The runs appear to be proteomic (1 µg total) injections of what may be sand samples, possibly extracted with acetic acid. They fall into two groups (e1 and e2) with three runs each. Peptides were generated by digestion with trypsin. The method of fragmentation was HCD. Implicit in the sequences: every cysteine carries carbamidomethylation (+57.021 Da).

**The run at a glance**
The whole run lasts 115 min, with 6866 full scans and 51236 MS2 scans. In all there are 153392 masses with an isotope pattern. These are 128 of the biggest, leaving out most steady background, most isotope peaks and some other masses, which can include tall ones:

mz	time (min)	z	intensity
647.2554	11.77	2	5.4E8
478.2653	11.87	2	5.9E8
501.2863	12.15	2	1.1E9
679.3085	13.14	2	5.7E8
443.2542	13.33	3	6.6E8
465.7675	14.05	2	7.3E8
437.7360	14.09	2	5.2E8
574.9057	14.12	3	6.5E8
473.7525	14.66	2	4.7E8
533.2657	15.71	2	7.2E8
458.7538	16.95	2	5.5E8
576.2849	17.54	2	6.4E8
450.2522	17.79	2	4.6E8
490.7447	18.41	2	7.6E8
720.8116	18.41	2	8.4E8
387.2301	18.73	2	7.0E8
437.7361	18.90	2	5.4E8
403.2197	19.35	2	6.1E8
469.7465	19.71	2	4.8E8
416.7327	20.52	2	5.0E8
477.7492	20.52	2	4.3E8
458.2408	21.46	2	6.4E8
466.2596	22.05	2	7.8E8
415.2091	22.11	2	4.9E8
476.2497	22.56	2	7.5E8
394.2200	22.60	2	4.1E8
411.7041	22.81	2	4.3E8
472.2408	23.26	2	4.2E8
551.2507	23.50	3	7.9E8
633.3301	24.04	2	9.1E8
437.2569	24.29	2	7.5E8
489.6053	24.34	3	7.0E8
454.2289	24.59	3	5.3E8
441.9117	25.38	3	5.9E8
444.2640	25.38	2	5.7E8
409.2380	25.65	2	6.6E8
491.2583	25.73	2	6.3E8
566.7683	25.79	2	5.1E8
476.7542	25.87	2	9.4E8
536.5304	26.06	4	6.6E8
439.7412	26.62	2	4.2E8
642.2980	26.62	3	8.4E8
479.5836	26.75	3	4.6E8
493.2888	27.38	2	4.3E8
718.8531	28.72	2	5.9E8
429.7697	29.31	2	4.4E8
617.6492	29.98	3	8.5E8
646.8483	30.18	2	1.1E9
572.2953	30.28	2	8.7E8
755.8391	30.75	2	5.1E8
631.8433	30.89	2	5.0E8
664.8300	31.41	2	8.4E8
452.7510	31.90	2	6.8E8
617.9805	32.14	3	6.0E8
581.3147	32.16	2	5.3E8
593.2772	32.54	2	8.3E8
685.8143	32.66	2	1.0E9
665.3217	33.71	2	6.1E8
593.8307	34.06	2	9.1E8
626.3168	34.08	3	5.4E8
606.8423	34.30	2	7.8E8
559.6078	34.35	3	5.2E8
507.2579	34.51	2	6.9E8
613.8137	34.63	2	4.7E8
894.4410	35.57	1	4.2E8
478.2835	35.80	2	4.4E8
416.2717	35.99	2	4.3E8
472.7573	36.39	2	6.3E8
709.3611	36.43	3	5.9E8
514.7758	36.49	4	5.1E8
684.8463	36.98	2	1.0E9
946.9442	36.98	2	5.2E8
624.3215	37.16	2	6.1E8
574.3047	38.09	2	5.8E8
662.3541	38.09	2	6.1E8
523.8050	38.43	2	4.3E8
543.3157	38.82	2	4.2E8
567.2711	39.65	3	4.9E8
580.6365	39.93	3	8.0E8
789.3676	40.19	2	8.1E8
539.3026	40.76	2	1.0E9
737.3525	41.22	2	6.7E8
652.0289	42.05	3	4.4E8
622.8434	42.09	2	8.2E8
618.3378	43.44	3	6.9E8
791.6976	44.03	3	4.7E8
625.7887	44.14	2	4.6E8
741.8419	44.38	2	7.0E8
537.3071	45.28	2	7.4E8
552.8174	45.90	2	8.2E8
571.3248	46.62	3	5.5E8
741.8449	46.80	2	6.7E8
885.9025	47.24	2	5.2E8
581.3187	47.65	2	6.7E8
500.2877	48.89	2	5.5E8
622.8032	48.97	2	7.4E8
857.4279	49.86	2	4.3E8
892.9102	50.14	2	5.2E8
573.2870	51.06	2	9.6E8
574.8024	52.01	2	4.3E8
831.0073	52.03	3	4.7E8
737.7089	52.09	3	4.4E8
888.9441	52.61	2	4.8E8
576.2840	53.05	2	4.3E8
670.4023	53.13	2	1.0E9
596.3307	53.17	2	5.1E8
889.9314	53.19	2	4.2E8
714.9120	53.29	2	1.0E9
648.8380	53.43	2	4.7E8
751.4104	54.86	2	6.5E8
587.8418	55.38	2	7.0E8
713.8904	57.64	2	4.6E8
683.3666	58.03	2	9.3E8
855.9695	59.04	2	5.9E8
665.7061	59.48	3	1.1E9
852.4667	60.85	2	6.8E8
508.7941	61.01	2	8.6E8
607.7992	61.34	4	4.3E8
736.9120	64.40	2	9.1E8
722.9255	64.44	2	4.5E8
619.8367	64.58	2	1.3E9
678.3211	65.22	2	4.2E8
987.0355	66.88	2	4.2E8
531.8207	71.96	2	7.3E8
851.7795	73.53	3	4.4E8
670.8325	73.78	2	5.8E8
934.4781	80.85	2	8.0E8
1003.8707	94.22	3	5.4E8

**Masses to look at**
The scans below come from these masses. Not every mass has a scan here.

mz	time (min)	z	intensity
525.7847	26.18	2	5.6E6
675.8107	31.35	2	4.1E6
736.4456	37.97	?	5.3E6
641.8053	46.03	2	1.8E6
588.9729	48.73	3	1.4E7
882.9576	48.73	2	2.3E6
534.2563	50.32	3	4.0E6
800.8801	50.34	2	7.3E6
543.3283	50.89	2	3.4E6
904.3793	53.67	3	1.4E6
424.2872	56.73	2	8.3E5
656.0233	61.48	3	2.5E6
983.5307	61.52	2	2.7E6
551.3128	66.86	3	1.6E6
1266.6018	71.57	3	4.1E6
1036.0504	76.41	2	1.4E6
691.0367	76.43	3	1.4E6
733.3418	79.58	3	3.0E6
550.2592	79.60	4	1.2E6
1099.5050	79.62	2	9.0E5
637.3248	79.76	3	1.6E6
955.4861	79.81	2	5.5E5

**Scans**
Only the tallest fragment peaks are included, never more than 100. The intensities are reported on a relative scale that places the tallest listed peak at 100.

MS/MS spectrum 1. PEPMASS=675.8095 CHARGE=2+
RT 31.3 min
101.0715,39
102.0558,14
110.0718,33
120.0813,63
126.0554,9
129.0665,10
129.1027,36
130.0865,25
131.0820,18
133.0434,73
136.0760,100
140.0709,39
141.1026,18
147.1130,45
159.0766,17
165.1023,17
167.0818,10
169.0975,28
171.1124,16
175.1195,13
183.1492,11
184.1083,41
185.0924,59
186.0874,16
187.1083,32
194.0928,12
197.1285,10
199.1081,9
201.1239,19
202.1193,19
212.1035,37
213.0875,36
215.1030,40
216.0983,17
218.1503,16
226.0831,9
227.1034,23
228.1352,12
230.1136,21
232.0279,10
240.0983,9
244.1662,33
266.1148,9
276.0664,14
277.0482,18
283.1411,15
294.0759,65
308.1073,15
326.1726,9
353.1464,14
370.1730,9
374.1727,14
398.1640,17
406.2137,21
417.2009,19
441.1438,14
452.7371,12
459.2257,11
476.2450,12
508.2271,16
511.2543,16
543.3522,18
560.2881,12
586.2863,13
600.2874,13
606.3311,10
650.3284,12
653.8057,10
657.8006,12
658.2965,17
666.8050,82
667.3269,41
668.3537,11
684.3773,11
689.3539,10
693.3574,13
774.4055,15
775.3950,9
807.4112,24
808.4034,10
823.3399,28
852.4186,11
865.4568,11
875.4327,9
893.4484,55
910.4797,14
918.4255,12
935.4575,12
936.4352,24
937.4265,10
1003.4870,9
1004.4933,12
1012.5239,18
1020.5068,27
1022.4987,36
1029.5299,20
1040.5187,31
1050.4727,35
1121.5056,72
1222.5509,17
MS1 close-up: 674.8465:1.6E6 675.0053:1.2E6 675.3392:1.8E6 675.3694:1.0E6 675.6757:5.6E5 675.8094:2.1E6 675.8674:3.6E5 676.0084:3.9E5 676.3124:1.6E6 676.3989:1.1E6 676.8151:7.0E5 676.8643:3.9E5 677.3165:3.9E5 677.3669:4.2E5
Proposed sequence: QTANLRPEFCD - 0.99
Labelled peaks: 101.0715 -> a1+, 102.0558 -> E immonium, 120.0813 -> F immonium, 133.0434 -> C(cam) immonium, 202.1193 -> a2+, 212.1035 -> b2-H2O+, 213.0875 -> b2-NH3+, 230.1136 -> b2+, 276.0664 -> y2-H2O+, 283.1411 -> b3-H2O+, 294.0759 -> y2+, 374.1727 -> int. PEF, 398.1640 -> b4-NH3+, 441.1438 -> y3+, 511.2543 -> b5-NH3+, 600.2874 -> b10-H2O++, 666.8050 -> parent-H2O++, 684.3773 -> b6+, 823.3399 -> y6+, 893.4484 -> b8-NH3+, 910.4797 -> b8+, 1040.5187 -> b9-NH3+, 1050.4727 -> y8+, 1121.5056 -> y9+, 1222.5509 -> y10+

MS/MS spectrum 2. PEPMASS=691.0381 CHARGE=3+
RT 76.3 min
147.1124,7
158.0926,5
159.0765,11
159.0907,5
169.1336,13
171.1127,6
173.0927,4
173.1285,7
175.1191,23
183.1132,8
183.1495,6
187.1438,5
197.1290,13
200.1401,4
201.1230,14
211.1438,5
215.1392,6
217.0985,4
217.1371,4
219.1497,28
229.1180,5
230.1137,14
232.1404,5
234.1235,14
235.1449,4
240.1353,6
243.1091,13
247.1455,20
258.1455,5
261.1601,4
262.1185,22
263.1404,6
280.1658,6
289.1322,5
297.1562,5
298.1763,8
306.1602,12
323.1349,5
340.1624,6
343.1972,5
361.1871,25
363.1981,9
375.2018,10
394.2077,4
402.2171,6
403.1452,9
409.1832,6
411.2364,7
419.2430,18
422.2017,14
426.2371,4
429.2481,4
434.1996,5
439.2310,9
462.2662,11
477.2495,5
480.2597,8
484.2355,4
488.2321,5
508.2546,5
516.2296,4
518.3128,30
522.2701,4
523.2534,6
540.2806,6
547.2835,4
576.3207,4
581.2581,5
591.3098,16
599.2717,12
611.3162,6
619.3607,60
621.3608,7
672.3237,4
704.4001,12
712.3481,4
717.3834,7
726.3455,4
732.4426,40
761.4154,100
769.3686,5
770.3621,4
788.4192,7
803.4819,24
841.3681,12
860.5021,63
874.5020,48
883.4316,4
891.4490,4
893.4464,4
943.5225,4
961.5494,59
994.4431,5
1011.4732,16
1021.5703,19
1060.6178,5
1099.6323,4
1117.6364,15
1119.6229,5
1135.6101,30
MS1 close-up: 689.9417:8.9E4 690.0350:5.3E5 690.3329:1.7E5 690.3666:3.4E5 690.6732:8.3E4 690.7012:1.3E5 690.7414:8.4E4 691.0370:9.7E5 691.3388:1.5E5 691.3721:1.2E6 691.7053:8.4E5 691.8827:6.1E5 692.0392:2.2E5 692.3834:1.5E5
Proposed sequence: AGNPVTADDIGVTGALTVLMR - 0.99
Labelled peaks: 158.0926 -> y1-NH3+, 159.0765 -> int. TG, 169.1336 -> int. PV-CO, 171.1127 -> int. IG, 173.0927 -> int. TA, 173.1285 -> int. VT-CO, 175.1191 -> y1+, 183.1132 -> int. VT-H2O, 187.1438 -> int. LT-CO, 197.1290 -> int. PV, 201.1230 -> int. VT, 215.1392 -> int. LT, 229.1180 -> int. DI, 230.1137 -> int. TGA, 240.1353 -> int. GVT-H2O, 243.1091 -> b3+, 258.1455 -> int. GVT, 280.1658 -> int. PVT-H2O, 289.1322 -> y2-NH3+, 298.1763 -> int. PVT, 306.1602 -> y2+, 323.1349 -> b4-NH3+, 340.1624 -> b4+, 343.1972 -> int. TGAL, 402.2171 -> y3-NH3+, 403.1452 -> int. TADD, 411.2364 -> a5+, 419.2430 -> y3+, 422.2017 -> b5-NH3+, 439.2310 -> b5+, 518.3128 -> y4+, 522.2701 -> b6-H2O+, 523.2534 -> b6-NH3+, 540.2806 -> b6+, 599.2717 -> int. PVTADD, 611.3162 -> b7+, 619.3607 -> y5+, 726.3455 -> b8+, 732.4426 -> y6+, 803.4819 -> y7+, 841.3681 -> b9+, 860.5021 -> y8+, 961.5494 -> y9+, 994.4431 -> b11-NH3+, 1011.4732 -> b11+, 1060.6178 -> y10+, 1099.6323 -> y11-H2O+, 1117.6364 -> y11+

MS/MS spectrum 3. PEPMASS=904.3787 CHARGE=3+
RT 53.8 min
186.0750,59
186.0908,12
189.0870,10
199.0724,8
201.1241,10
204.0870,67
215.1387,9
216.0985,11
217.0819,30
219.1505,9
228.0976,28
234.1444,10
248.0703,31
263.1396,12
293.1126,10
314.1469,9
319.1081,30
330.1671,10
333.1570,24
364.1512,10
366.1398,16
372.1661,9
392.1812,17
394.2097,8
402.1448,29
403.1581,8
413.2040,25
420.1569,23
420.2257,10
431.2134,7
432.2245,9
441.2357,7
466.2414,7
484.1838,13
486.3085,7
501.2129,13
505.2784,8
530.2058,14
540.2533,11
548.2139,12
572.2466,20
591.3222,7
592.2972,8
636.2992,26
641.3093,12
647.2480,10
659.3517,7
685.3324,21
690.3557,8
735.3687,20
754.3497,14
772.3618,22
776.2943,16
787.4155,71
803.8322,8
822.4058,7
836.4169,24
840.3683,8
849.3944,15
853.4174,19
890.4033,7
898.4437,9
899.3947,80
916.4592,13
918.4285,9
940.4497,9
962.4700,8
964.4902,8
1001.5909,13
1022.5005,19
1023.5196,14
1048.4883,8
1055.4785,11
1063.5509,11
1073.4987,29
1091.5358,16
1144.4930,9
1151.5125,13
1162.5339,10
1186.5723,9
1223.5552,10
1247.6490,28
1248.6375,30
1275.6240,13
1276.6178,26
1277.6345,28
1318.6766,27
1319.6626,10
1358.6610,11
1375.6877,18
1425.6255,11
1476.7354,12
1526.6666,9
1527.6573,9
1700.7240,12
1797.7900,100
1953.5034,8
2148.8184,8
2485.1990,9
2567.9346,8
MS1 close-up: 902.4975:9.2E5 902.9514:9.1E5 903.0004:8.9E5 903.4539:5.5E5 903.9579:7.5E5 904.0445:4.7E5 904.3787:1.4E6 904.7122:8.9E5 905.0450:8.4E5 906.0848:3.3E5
Proposed sequence: none found
A peptide near this m/z would explain some peaks: SEITVNAQLEQSTEQK [z=2] - 217.0819 -> b2+, 330.1671 -> b3+, 431.2134 -> b4+, 592.2972 -> y5+, 849.3944 -> y7+, 1275.6240 -> y11+

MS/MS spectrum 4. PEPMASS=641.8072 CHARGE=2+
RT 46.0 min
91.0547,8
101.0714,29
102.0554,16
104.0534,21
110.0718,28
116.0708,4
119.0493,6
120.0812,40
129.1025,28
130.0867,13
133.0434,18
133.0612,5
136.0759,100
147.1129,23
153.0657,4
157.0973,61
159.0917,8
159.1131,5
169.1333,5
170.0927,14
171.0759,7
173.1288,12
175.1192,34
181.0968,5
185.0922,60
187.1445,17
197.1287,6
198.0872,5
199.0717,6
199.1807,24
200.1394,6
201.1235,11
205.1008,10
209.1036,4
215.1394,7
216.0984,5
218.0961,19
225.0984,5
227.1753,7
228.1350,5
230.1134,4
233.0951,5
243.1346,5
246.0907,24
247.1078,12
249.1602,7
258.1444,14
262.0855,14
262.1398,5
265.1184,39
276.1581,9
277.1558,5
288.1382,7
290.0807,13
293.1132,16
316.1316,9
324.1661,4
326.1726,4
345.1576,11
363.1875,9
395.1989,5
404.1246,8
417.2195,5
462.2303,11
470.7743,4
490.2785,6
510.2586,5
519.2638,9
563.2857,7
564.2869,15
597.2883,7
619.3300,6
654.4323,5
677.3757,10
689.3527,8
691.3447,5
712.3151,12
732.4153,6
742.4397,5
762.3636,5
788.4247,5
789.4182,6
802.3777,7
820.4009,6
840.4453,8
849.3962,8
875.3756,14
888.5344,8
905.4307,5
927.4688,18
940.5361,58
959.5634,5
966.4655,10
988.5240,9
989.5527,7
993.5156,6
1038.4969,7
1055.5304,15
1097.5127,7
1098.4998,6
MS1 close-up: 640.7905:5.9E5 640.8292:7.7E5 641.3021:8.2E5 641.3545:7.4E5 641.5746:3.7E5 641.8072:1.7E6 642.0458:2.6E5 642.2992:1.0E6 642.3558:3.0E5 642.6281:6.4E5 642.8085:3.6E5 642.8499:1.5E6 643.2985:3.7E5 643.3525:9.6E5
Proposed sequence: CENFIETIEK - 0.90
Labelled peaks: 102.0554 -> E immonium, 120.0812 -> F immonium, 129.1025 -> y1-H2O+, 130.0867 -> y1-NH3+, 133.0434 -> a1+, 147.1129 -> y1+, 258.1444 -> y2-H2O+, 262.0855 -> a2+, 276.1581 -> y2+, 290.0807 -> b2+, 404.1246 -> b3+, 619.3300 -> y5+, 732.4153 -> y6+, 993.5156 -> y8+
Probable second peptide in the scan: ILQSYLFNQR [z=2] - 175.1192 -> y1+, 227.1753 -> b2+, 417.2195 -> y3+, 564.2869 -> y4+, 677.3757 -> y5+, 927.4688 -> y7+, 1055.5304 -> y8+

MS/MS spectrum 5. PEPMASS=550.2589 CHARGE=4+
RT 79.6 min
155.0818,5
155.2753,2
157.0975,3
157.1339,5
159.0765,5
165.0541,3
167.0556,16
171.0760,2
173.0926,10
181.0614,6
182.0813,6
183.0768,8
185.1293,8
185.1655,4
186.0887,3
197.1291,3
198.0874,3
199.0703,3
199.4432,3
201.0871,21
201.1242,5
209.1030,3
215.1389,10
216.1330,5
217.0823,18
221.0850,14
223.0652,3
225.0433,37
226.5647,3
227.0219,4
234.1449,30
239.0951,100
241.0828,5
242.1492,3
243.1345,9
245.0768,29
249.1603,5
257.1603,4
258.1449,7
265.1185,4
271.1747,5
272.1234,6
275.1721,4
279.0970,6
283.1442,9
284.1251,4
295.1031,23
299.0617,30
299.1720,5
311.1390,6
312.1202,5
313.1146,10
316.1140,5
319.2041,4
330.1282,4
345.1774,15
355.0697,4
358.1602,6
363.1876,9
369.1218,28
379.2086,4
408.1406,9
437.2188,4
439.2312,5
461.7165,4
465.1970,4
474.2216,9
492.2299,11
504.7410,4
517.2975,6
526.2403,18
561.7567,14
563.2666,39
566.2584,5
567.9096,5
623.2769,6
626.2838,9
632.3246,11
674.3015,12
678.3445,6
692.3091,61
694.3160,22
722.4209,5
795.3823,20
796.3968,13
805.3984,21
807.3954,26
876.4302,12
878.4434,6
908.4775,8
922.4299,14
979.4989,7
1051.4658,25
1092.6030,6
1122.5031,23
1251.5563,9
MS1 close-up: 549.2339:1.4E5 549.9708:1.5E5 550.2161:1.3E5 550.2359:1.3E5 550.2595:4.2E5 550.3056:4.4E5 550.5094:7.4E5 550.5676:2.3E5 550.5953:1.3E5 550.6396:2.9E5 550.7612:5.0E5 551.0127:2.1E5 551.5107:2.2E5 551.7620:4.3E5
Proposed sequence: DELQHALDEAEAALEAEESK - 0.99
Labelled peaks: 157.1339 -> int. AL-CO, 173.0926 -> y3-H2O++, 183.0768 -> int. EA-H2O, 185.1293 -> int. AL, 201.0871 -> int. EA, 209.1030 -> int. HA, 215.1389 -> int. EL-CO, 216.1330 -> y2-H2O+, 217.0823 -> a2+, 234.1449 -> y2+, 242.1492 -> int. LQ, 243.1345 -> int. EL, 245.0768 -> b2+, 272.1234 -> int. AEA, 312.1202 -> int. EAE-H2O, 316.1140 -> int. DEA, 330.1282 -> int. EAE, 345.1774 -> y3-H2O+, 358.1602 -> b3+, 363.1876 -> y3+, 379.2086 -> int. LQH, 461.7165 -> b8++, 474.2216 -> y4-H2O+, 492.2299 -> y4+, 526.2403 -> b9++, 561.7567 -> b10++, 563.2666 -> y5+, 623.2769 -> b5+, 626.2838 -> b11++, 674.3015 -> y6-H2O+, 692.3091 -> y6+, 694.3160 -> b6+, 805.3984 -> y7+, 807.3954 -> b7+, 876.4302 -> y8+, 922.4299 -> b8+, 1051.4658 -> b9+, 1122.5031 -> b10+, 1251.5563 -> b11+

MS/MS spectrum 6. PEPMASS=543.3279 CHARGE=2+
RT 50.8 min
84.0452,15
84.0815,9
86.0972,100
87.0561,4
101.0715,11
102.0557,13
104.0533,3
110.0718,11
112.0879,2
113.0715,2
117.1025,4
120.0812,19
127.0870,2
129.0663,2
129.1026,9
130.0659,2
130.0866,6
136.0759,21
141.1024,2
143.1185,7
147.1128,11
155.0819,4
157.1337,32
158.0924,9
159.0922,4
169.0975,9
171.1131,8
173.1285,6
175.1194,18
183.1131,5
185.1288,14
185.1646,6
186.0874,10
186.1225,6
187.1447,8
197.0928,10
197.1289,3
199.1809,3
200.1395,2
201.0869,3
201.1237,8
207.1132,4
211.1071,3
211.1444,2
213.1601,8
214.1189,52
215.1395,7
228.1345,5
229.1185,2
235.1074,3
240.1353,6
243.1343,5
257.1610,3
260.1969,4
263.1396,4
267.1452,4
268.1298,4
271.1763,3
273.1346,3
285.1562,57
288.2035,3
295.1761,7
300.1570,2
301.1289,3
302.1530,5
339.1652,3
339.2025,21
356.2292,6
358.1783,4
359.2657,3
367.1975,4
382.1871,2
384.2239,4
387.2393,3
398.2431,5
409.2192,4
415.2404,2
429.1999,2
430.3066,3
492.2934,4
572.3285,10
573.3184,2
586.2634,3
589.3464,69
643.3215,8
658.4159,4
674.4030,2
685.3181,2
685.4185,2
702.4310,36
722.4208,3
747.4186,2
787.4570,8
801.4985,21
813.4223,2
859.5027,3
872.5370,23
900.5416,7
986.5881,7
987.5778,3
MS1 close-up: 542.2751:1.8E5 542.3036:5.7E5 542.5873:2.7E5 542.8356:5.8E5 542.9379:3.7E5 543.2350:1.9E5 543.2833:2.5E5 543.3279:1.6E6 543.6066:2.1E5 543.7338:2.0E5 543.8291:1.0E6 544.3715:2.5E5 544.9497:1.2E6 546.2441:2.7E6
Proposed sequence: VNAVLPGFIR - 0.99
Labelled peaks: 86.0972 -> L/I immonium, 87.0561 -> N immonium, 112.0879 -> R-NH3 immonium, 120.0812 -> F immonium, 127.0870 -> int. PG-CO, 143.1185 -> int. AV-CO, 155.0819 -> int. PG, 158.0924 -> y1-NH3+, 171.1131 -> int. AV, 175.1194 -> y1+, 185.1646 -> int. VL-CO, 186.0874 -> int. NA, 186.1225 -> a2+, 197.0928 -> b2-NH3+, 211.1444 -> int. LP, 213.1601 -> int. VL, 214.1189 -> b2+, 257.1610 -> a3+, 267.1452 -> b3-H2O+, 268.1298 -> b3-NH3+, 271.1763 -> y2-NH3+, 285.1562 -> b3+, 288.2035 -> y2+, 295.1761 -> y5++, 302.1530 -> int. PGF, 356.2292 -> a4+, 367.1975 -> b4-NH3+, 384.2239 -> b4+, 398.2431 -> int. NAVL, 492.2934 -> y4+, 589.3464 -> y5+, 702.4310 -> y6+, 801.4985 -> y7+, 872.5370 -> y8+, 986.5881 -> y9+

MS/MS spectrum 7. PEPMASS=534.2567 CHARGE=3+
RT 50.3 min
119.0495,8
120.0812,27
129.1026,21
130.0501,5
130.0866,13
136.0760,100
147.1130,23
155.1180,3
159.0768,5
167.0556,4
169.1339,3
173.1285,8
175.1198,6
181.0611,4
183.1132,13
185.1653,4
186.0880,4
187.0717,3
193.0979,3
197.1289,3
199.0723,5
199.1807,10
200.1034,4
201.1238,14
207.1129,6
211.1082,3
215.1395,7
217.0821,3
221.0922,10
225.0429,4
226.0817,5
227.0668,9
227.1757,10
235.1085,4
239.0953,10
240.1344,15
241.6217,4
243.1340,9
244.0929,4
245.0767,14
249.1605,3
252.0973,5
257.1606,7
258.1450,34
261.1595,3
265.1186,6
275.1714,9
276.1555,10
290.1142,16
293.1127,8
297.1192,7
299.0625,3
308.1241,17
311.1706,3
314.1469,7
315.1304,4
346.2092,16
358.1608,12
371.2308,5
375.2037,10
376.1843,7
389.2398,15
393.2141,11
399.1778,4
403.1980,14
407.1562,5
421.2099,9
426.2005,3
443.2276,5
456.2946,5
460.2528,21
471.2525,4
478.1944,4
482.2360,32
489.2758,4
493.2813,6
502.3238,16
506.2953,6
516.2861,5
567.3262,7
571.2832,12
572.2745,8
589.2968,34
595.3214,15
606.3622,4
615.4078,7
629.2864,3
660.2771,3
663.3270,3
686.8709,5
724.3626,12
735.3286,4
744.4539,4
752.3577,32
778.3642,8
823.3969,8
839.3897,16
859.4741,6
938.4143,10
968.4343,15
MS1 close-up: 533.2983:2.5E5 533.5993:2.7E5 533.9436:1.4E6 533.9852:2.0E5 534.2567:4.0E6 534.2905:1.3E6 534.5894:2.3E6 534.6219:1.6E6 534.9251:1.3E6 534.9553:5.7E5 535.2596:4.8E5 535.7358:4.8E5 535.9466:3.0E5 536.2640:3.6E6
Proposed sequence: YGSILEDAYENAQK - 0.99
Labelled peaks: 129.1026 -> y1-H2O+, 130.0866 -> y1-NH3+, 136.0760 -> Y immonium, 147.1130 -> y1+, 159.0768 -> int. DA-CO, 173.1285 -> int. SI-CO, 183.1132 -> int. SI-H2O, 186.0880 -> int. NA, 187.0717 -> int. DA, 193.0979 -> a2+, 199.1807 -> int. IL-CO, 200.1034 -> int. AQ, 201.1238 -> int. SI, 207.1129 -> int. AY-CO, 215.1395 -> int. LE-CO, 217.0821 -> int. ED-CO, 221.0922 -> b2+, 226.0817 -> int. EN-H2O, 227.0668 -> int. ED-H2O, 227.1757 -> int. IL, 235.1085 -> int. AY, 243.1340 -> int. LE, 244.0929 -> int. EN, 245.0767 -> int. ED, 257.1606 -> y2-H2O+, 258.1450 -> y2-NH3+, 265.1186 -> int. YE-CO, 275.1714 -> y2+, 290.1142 -> b3-H2O+, 293.1127 -> int. YE, 297.1192 -> int. ENA-H2O, 308.1241 -> b3+, 314.1469 -> int. NAQ, 315.1304 -> int. ENA, 346.2092 -> y3+, 358.1608 -> int. LED, 371.2308 -> int. GSIL, 393.2141 -> a4+, 403.1980 -> b4-H2O+, 407.1562 -> int. YEN, 421.2099 -> b4+, 443.2276 -> y4-NH3+, 460.2528 -> y4+, 478.1944 -> int. AYEN, 516.2861 -> b5-H2O+, 571.2832 -> y5-H2O+, 572.2745 -> y5-NH3+, 589.2968 -> y5+, 735.3286 -> y6-NH3+, 752.3577 -> y6+, 778.3642 -> b7+, 823.3969 -> y7+, 938.4143 -> y8+
Probable second peptide in the scan: EVDRLEDELLLEK [z=3] - 276.1555 -> y2+, 389.2398 -> y3+, 502.3238 -> y4+, 615.4078 -> y5+, 744.4539 -> y6+, 859.4741 -> y7+

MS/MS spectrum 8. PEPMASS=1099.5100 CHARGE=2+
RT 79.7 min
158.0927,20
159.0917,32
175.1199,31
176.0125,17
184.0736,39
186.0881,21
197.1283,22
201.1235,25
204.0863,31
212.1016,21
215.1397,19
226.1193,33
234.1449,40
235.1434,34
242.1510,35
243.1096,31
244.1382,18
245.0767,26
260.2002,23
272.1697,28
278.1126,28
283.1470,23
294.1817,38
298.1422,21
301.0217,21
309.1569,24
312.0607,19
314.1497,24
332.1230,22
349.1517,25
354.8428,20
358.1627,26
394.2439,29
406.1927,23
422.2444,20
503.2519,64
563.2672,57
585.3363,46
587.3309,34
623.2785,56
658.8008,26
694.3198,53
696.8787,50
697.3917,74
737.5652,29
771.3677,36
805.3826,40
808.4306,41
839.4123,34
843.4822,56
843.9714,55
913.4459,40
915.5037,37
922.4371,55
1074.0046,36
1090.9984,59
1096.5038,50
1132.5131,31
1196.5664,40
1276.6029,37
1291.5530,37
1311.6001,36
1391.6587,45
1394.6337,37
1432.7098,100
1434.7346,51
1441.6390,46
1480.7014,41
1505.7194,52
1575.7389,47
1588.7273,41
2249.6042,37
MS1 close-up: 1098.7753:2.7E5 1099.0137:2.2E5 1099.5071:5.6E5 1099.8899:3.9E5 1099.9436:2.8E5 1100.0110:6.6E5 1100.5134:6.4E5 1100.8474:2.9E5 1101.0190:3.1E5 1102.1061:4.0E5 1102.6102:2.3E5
Same neutral mass as scan 5, at another charge and at about the same time. Recurring here: scan 5's b2+, b3+, b5+, b6+, b8+, y2+, y5+ and y7+.
Proposed sequence: DELQHALDEAEAALEAEESK - 0.90
Labelled peaks: 234.1449 -> y2+, 245.0767 -> b2+, 358.1627 -> b3+, 563.2672 -> y5+, 623.2785 -> b5+, 694.3198 -> b6+, 805.3826 -> y7+, 922.4371 -> b8+, 1090.9984 -> parent-NH3++, 1276.6029 -> y12+, 1575.7389 -> y15+

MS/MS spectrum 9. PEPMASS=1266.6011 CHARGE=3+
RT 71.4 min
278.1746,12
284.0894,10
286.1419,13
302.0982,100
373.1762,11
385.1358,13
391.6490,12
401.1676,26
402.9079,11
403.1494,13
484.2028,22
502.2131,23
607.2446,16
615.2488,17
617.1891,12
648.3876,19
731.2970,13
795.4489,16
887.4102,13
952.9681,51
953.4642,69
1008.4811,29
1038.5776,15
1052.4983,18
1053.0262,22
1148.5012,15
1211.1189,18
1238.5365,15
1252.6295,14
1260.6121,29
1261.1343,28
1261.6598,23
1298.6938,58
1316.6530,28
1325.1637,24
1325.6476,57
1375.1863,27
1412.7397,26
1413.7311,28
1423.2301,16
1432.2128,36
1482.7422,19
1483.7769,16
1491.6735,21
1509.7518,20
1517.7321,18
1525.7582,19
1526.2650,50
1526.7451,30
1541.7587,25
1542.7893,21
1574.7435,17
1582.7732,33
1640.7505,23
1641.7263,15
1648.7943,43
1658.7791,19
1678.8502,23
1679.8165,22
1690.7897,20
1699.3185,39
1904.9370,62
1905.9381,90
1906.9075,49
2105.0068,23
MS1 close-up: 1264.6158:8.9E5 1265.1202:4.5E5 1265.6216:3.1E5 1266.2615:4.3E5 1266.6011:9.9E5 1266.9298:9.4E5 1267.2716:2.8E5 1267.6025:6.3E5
Proposed sequence: DGEVTMNSTNVETTTIAQPEHEN[Deamidated]PYGSVFGGFLVR - 0.80; or DGEVTMNSTNVETTTIAQ[Deamidated]PEHENPYGSVFGGFLVR - 0.10
Localization is not certain.
Labelled peaks (first sequence): 284.0894 -> b3-H2O+, 286.1419 -> int. GEV, 302.0982 -> b3+, 373.1762 -> a4+, 401.1676 -> b4+, 484.2028 -> b5-H2O+, 502.2131 -> b5+, 615.2488 -> b6-H2O+, 648.3876 -> y6+, 795.4489 -> y7+, 953.4642 -> y17++, 1008.4811 -> y18-H2O++, 1038.5776 -> y10+, 1053.0262 -> y19++, 1148.5012 -> b11+, 1252.6295 -> y23-NH3++, 1260.6121 -> parent-H2O+++, 1261.1343 -> y23++, 1298.6938 -> y12+, 1316.6530 -> y24-H2O++, 1325.6476 -> y24++, 1375.1863 -> y25++, 1413.7311 -> y13+, 1423.2301 -> y26-H2O++, 1432.2128 -> y26++, 1482.7422 -> y27++, 1517.7321 -> y28-NH3++, 1525.7582 -> y14-NH3+, 1526.2650 -> y28++, 1542.7893 -> y14+, 1574.7435 -> y29-NH3++, 1648.7943 -> y30++, 1679.8165 -> y15+, 1690.7897 -> y31-NH3++, 1699.3185 -> y31++, 1905.9381 -> y17+, 2105.0068 -> y19+

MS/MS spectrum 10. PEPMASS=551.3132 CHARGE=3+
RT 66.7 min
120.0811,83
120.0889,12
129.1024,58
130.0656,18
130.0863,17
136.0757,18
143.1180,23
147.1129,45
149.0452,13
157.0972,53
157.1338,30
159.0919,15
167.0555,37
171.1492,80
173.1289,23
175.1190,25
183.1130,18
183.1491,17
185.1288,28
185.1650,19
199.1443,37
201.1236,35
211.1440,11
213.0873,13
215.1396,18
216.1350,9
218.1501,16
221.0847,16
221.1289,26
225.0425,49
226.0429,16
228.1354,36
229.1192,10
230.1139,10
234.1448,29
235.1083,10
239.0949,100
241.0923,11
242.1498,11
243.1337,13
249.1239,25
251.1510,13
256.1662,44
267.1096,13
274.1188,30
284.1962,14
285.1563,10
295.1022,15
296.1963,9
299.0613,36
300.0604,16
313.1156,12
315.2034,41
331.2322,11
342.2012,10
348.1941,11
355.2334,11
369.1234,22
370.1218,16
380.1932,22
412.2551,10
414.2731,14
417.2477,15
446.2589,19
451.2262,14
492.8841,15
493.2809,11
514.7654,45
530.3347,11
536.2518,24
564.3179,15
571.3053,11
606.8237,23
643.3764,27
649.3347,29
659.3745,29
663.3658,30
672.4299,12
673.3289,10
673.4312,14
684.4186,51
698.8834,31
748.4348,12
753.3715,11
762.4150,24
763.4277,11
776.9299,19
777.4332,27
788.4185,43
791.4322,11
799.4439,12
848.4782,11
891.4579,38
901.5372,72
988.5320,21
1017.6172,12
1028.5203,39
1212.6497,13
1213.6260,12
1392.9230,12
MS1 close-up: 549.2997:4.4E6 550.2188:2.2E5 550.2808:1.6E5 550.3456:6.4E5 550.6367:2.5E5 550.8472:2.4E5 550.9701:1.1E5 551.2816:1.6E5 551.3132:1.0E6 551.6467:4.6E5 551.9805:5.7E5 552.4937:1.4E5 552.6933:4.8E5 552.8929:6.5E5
Proposed sequence: VGVAIALHEIIGNMSK - 0.99
Labelled peaks: 129.1024 -> a2+, 130.0863 -> y1-NH3+, 147.1129 -> y1+, 157.0972 -> b2+, 216.1350 -> y2-H2O+, 228.1354 -> int. GVA, 234.1448 -> y2+, 256.1662 -> b3+, 284.1962 -> int. VAI, 285.1563 -> int. IGN, 355.2334 -> int. VAIA, 380.1932 -> int. LHE, 493.2809 -> int. LHEI, 514.7654 -> y9++, 536.2518 -> y5+, 571.3053 -> y10++, 606.8237 -> y11++, 649.3347 -> y6+, 663.3658 -> y12++, 698.8834 -> y13++, 762.4150 -> y7+, 776.9299 -> y15++, 777.4332 -> y15++ iso1, 891.4579 -> y8+, 1028.5203 -> y9+, 1212.6497 -> y11+
Probable second peptide in the scan: TFVALFNDVTQVPAK [z=3] - 218.1501 -> y2+, 249.1239 -> b2+, 315.2034 -> y3+, 348.1941 -> b3+, 414.2731 -> y4+, 643.3764 -> y6+

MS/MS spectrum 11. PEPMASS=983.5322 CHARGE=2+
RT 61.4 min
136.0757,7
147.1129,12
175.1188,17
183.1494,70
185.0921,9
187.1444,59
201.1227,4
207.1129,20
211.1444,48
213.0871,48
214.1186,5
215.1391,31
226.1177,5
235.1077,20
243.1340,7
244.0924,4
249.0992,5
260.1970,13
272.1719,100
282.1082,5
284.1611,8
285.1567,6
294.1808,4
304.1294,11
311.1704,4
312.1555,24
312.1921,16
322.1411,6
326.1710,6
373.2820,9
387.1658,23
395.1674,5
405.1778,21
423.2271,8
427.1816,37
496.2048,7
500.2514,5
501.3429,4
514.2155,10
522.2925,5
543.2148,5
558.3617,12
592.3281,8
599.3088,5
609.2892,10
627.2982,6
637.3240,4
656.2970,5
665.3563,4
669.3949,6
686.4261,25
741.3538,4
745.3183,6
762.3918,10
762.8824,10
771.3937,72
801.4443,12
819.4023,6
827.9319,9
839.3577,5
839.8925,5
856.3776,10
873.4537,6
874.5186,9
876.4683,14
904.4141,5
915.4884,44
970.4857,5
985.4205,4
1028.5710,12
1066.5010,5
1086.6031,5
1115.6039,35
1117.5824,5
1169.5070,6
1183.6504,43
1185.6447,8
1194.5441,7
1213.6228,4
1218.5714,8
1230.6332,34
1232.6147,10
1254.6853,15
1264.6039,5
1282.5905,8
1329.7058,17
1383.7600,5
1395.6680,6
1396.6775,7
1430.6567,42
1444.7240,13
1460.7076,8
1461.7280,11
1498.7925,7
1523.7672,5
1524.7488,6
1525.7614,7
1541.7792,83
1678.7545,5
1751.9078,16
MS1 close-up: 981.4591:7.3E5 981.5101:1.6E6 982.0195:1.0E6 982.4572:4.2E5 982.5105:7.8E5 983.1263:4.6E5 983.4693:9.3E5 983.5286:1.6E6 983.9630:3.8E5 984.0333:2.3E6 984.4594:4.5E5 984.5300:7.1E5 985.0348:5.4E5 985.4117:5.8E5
Proposed sequence: TIPLPDVDSINDQGQLLK - 0.99
Labelled peaks: 147.1129 -> y1+, 187.1444 -> a2+, 215.1391 -> b2+, 260.1970 -> y2+, 294.1808 -> b3-H2O+, 312.1555 -> int. PDV, 312.1921 -> b3+, 326.1710 -> int. LPD, 373.2820 -> y3+, 423.2271 -> int. PLPD, 427.1816 -> int. PDVD, 501.3429 -> y4+, 514.2155 -> int. PDVDS, 522.2925 -> int. PLPDV, 558.3617 -> y5+, 627.2982 -> int. PDVDSI, 637.3240 -> int. PLPDVD, 665.3563 -> y12++, 669.3949 -> y6-NH3+, 686.4261 -> y6+, 762.3918 -> y14-H2O++, 762.8824 -> y14-NH3++, 771.3937 -> y14++, 801.4443 -> y7+, 827.9319 -> y15++, 876.4683 -> y16++, 915.4884 -> y8+, 1028.5710 -> y9+, 1115.6039 -> y10+, 1213.6228 -> y11-NH3+, 1230.6332 -> y11+, 1329.7058 -> y12+, 1444.7240 -> y13+, 1523.7672 -> y14-H2O+, 1524.7488 -> y14-NH3+, 1525.7614 -> y14-NH3+ iso1, 1541.7792 -> y14+, 1751.9078 -> y16+

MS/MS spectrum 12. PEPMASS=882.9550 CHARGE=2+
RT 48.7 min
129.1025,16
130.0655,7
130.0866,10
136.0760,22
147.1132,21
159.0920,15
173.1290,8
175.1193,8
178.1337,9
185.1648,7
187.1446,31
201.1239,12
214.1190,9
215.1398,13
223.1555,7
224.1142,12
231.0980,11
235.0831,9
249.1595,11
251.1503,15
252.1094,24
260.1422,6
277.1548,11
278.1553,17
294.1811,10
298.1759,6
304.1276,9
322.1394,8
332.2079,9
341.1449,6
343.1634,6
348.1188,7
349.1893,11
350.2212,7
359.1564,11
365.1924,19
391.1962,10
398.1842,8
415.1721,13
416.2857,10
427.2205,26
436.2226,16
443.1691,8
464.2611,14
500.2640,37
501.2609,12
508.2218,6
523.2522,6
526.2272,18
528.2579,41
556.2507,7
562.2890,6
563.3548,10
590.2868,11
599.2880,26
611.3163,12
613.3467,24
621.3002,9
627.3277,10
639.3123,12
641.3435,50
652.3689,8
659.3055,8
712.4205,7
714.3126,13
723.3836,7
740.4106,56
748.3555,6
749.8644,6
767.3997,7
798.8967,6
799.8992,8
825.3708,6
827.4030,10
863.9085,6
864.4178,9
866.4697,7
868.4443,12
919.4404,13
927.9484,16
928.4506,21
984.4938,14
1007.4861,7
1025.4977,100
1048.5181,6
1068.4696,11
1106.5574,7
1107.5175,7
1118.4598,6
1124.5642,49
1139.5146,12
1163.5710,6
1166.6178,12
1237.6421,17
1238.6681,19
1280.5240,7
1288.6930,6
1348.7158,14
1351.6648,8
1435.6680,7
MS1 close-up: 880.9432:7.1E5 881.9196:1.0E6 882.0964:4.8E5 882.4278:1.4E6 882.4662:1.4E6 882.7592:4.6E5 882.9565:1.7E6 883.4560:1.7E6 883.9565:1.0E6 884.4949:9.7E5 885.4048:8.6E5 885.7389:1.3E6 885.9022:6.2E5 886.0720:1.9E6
Proposed sequence: IYNHLVPTIDYSAMK - 0.99
Labelled peaks: 129.1025 -> y1-H2O+, 130.0866 -> y1-NH3+, 136.0760 -> Y immonium, 147.1132 -> y1+, 187.1446 -> int. TI-CO, 215.1398 -> int. TI, 223.1555 -> int. HL-CO, 224.1142 -> int. NH-CO, 249.1595 -> a2+, 251.1503 -> int. HL, 252.1094 -> int. NH, 260.1422 -> y2-H2O+, 277.1548 -> b2+, 278.1553 -> y2+, 298.1759 -> int. VPT, 304.1276 -> int. YSA-H2O, 322.1394 -> int. YSA, 349.1893 -> y3+, 350.2212 -> int. HLV, 365.1924 -> int. NHL, 391.1962 -> b3+, 415.1721 -> int. YNH, 427.2205 -> int. PTID, 436.2226 -> y4+, 464.2611 -> int. NHLV, 500.2640 -> a4+, 528.2579 -> b4+, 590.2868 -> int. PTIDY, 599.2880 -> y5+, 613.3467 -> a5+, 641.3435 -> b5+, 714.3126 -> y6+, 723.3836 -> b6-NH3+, 740.4106 -> b6+, 827.4030 -> y7+, 928.4506 -> y8+, 1007.4861 -> y9-H2O+, 1025.4977 -> y9+, 1106.5574 -> y10-H2O+, 1124.5642 -> y10+, 1166.6178 -> b10+, 1237.6421 -> y11+

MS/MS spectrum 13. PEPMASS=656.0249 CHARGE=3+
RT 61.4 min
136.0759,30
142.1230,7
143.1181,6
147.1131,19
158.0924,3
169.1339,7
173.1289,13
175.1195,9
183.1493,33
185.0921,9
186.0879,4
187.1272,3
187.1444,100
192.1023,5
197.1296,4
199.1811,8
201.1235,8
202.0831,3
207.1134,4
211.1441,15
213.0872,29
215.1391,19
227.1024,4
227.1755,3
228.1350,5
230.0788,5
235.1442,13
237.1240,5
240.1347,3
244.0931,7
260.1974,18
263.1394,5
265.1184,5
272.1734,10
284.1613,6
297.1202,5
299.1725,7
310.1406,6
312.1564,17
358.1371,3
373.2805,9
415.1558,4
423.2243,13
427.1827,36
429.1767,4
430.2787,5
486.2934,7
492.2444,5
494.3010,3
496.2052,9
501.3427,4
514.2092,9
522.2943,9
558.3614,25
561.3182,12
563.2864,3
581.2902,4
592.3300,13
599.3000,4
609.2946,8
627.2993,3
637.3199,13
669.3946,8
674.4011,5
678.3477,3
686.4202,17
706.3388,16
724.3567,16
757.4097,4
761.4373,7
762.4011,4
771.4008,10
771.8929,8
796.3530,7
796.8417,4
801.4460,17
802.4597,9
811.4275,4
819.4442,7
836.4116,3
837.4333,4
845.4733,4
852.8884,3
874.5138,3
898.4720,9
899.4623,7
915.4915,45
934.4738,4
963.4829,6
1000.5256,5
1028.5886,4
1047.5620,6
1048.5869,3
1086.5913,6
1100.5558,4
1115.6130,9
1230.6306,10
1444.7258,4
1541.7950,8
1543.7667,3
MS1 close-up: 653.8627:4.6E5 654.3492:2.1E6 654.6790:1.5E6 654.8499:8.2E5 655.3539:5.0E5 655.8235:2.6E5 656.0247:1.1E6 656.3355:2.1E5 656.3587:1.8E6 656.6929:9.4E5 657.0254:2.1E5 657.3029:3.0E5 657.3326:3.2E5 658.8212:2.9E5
Same neutral mass as scan 11, in a different charge state and at about the same time. Recurring here: that scan's y7+, y8+, y9+, y10+, y11+, y13+, y14+ and y14++.
Proposed sequence: TIPLPDVDSINDQGQLLK - 0.99
Labelled peaks: 147.1131 -> y1+, 187.1444 -> y3++, 197.1296 -> b2-H2O+, 215.1391 -> b2+, 260.1974 -> y2+, 299.1725 -> int. GQL, 312.1564 -> int. PDV, 358.1371 -> int. NDQ, 373.2805 -> y3+, 415.1558 -> int. NDQG, 423.2243 -> int. PLPD, 427.1827 -> int. PDVD, 429.1767 -> int. DQGQ, 501.3427 -> y4+, 522.2943 -> int. PLPDV, 558.3614 -> y5+, 627.2993 -> int. PDVDSI, 637.3199 -> int. PLPDVD, 669.3946 -> y6-NH3+, 686.4202 -> y6+, 762.4011 -> y14-H2O++, 771.4008 -> y14++, 801.4460 -> y7+, 898.4720 -> y8-NH3+, 915.4915 -> y8+, 1028.5886 -> y9+, 1115.6130 -> y10+, 1230.6306 -> y11+, 1444.7258 -> y13+, 1541.7950 -> y14+

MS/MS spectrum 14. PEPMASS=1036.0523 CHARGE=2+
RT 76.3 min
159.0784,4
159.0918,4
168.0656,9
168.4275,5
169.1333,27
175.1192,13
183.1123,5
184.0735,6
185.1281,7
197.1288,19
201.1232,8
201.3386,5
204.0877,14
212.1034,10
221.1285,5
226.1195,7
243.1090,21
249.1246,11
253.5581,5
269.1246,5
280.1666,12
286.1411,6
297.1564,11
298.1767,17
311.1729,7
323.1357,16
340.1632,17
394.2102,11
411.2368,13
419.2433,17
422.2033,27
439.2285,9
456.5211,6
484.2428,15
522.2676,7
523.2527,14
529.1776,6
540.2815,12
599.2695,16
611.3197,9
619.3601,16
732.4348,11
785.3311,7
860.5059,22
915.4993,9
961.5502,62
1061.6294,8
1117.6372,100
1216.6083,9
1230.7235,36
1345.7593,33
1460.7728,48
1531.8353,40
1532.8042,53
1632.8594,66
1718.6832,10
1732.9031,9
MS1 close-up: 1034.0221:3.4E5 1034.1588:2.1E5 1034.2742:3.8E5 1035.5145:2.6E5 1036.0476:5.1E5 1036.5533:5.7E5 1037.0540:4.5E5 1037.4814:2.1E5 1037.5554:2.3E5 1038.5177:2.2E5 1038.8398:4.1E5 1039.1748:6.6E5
Same neutral mass as scan 2, in a different charge state and at about the same time. Shared peaks include scan 2's b7+, y1+, y3+, y5+, y6+, y8+, y9+ and y11+.
Proposed sequence: AGNPVTADDIGVTGALTVLMR - 0.99
Labelled peaks: 159.0784 -> int. TG, 169.1333 -> int. PV-CO, 175.1192 -> y1+, 183.1123 -> int. VT-H2O, 185.1281 -> int. AL, 197.1288 -> int. PV, 201.1232 -> int. VT, 212.1034 -> int. NP, 243.1090 -> b3+, 269.1246 -> int. GNP, 280.1666 -> int. PVT-H2O, 286.1411 -> int. DIG, 298.1767 -> int. PVT, 311.1729 -> int. NPV, 323.1357 -> b4-NH3+, 340.1632 -> b4+, 411.2368 -> a5+, 419.2433 -> y3+, 422.2033 -> b5-NH3+, 439.2285 -> b5+, 484.2428 -> int. PVTAD, 522.2676 -> b6-H2O+, 523.2527 -> b6-NH3+, 540.2815 -> b6+, 599.2695 -> int. PVTADD, 611.3197 -> b7+, 619.3601 -> y5+, 732.4348 -> y6+, 860.5059 -> y8+, 961.5502 -> y9+, 1117.6372 -> y11+, 1230.7235 -> y12+, 1345.7593 -> y13+, 1460.7728 -> y14+, 1531.8353 -> y15+, 1632.8594 -> y16+

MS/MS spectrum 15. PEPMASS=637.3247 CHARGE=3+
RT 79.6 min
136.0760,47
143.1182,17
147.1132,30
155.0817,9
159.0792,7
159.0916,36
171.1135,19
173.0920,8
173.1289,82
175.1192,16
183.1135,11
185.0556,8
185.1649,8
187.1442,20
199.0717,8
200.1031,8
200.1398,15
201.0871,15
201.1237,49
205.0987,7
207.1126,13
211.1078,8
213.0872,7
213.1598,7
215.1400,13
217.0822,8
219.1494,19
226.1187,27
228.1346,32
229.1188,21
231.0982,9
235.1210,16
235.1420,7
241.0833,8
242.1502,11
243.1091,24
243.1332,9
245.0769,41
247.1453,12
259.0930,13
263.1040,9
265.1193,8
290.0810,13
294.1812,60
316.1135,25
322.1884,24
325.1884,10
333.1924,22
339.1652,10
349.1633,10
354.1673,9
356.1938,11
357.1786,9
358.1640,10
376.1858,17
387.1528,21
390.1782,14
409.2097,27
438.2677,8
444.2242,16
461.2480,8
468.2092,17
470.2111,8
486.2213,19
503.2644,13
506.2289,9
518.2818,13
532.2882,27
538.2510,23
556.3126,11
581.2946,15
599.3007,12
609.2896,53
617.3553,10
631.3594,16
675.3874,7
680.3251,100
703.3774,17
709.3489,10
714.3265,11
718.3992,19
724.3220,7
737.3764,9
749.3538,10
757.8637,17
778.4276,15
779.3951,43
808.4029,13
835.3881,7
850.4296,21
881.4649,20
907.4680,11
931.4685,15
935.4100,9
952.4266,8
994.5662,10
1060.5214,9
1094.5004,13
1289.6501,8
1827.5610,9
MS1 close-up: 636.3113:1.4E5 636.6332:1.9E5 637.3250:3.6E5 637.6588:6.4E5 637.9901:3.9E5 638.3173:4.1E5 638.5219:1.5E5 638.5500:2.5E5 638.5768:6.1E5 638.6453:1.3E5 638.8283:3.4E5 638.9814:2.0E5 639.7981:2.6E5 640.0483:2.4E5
Proposed sequence: TVINQFLDEAVAAEDFK - 0.99
Labelled peaks: 147.1132 -> y1+, 173.1289 -> a2+, 183.1135 -> b2-H2O+, 201.1237 -> b2+, 242.1502 -> int. AVA, 294.1812 -> y2+, 316.1135 -> int. DEA, 356.1938 -> int. INQ, 358.1640 -> int. LDE, 376.1858 -> int. FLD, 387.1528 -> int. AAED, 390.1782 -> int. NQF, 409.2097 -> y3+, 503.2644 -> int. INQF, 538.2510 -> y4+, 556.3126 -> b5+, 609.2896 -> y5+, 675.3874 -> a6+, 680.3251 -> y6+, 703.3774 -> b6+, 779.3951 -> y7+, 850.4296 -> y8+, 1060.5214 -> b9+, 1094.5004 -> y10+

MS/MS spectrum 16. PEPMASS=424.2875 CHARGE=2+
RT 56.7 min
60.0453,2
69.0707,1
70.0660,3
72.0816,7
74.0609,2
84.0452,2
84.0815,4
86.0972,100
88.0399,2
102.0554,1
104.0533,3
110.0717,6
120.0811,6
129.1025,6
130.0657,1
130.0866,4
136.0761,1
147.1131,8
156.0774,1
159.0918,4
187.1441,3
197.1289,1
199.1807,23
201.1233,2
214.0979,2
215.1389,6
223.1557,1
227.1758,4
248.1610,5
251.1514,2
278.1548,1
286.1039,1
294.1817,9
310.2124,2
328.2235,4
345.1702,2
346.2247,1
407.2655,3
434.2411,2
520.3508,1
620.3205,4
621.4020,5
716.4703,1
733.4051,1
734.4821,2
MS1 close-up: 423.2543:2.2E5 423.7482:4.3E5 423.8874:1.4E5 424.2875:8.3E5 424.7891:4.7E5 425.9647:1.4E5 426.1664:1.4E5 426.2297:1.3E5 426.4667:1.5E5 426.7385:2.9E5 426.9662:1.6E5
Proposed sequence: LLTLIFK - 0.90
Labelled peaks: 74.0609 -> T immonium, 84.0815 -> K-NH3 immonium, 86.0972 -> L/I immonium, 120.0811 -> F immonium, 129.1025 -> y1-H2O+, 130.0866 -> y1-NH3+, 147.1131 -> y1+, 187.1441 -> int. LT-CO, 197.1289 -> int. LT-H2O, 199.1807 -> a2+, 215.1389 -> int. LT, 227.1758 -> b2+, 294.1817 -> y2+, 310.2124 -> b3-H2O+, 328.2235 -> b3+, 407.2655 -> y3+, 520.3508 -> y4+, 621.4020 -> y5+, 716.4703 -> y6-H2O+, 734.4821 -> y6+

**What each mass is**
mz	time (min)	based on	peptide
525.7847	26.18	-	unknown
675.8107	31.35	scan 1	QTANLRPEFCD
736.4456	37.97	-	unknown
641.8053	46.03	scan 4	CENFIETIEK
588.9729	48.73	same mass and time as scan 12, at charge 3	IYNHLVPTIDYSAMK
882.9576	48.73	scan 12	IYNHLVPTIDYSAMK
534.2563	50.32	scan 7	YGSILEDAYENAQK
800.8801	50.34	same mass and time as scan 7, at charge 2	YGSILEDAYENAQK
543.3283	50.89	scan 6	VNAVLPGFIR
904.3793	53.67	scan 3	unknown
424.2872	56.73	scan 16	LLTLIFK
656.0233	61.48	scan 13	TIPLPDVDSINDQGQLLK
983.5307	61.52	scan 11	TIPLPDVDSINDQGQLLK
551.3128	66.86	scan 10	VGVAIALHEIIGNMSK
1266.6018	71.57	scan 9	DGEVTMNSTNVETTTIAQPEHEN[Deamidated]PYGSVFGGFLVR (site uncertain)
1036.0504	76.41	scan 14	AGNPVTADDIGVTGALTVLMR
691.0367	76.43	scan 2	AGNPVTADDIGVTGALTVLMR
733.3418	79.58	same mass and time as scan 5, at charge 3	DELQHALDEAEAALEAEESK
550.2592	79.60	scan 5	DELQHALDEAEAALEAEESK
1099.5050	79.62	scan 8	DELQHALDEAEAALEAEESK
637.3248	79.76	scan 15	TVINQFLDEAVAAEDFK
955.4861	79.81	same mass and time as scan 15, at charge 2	TVINQFLDEAVAAEDFK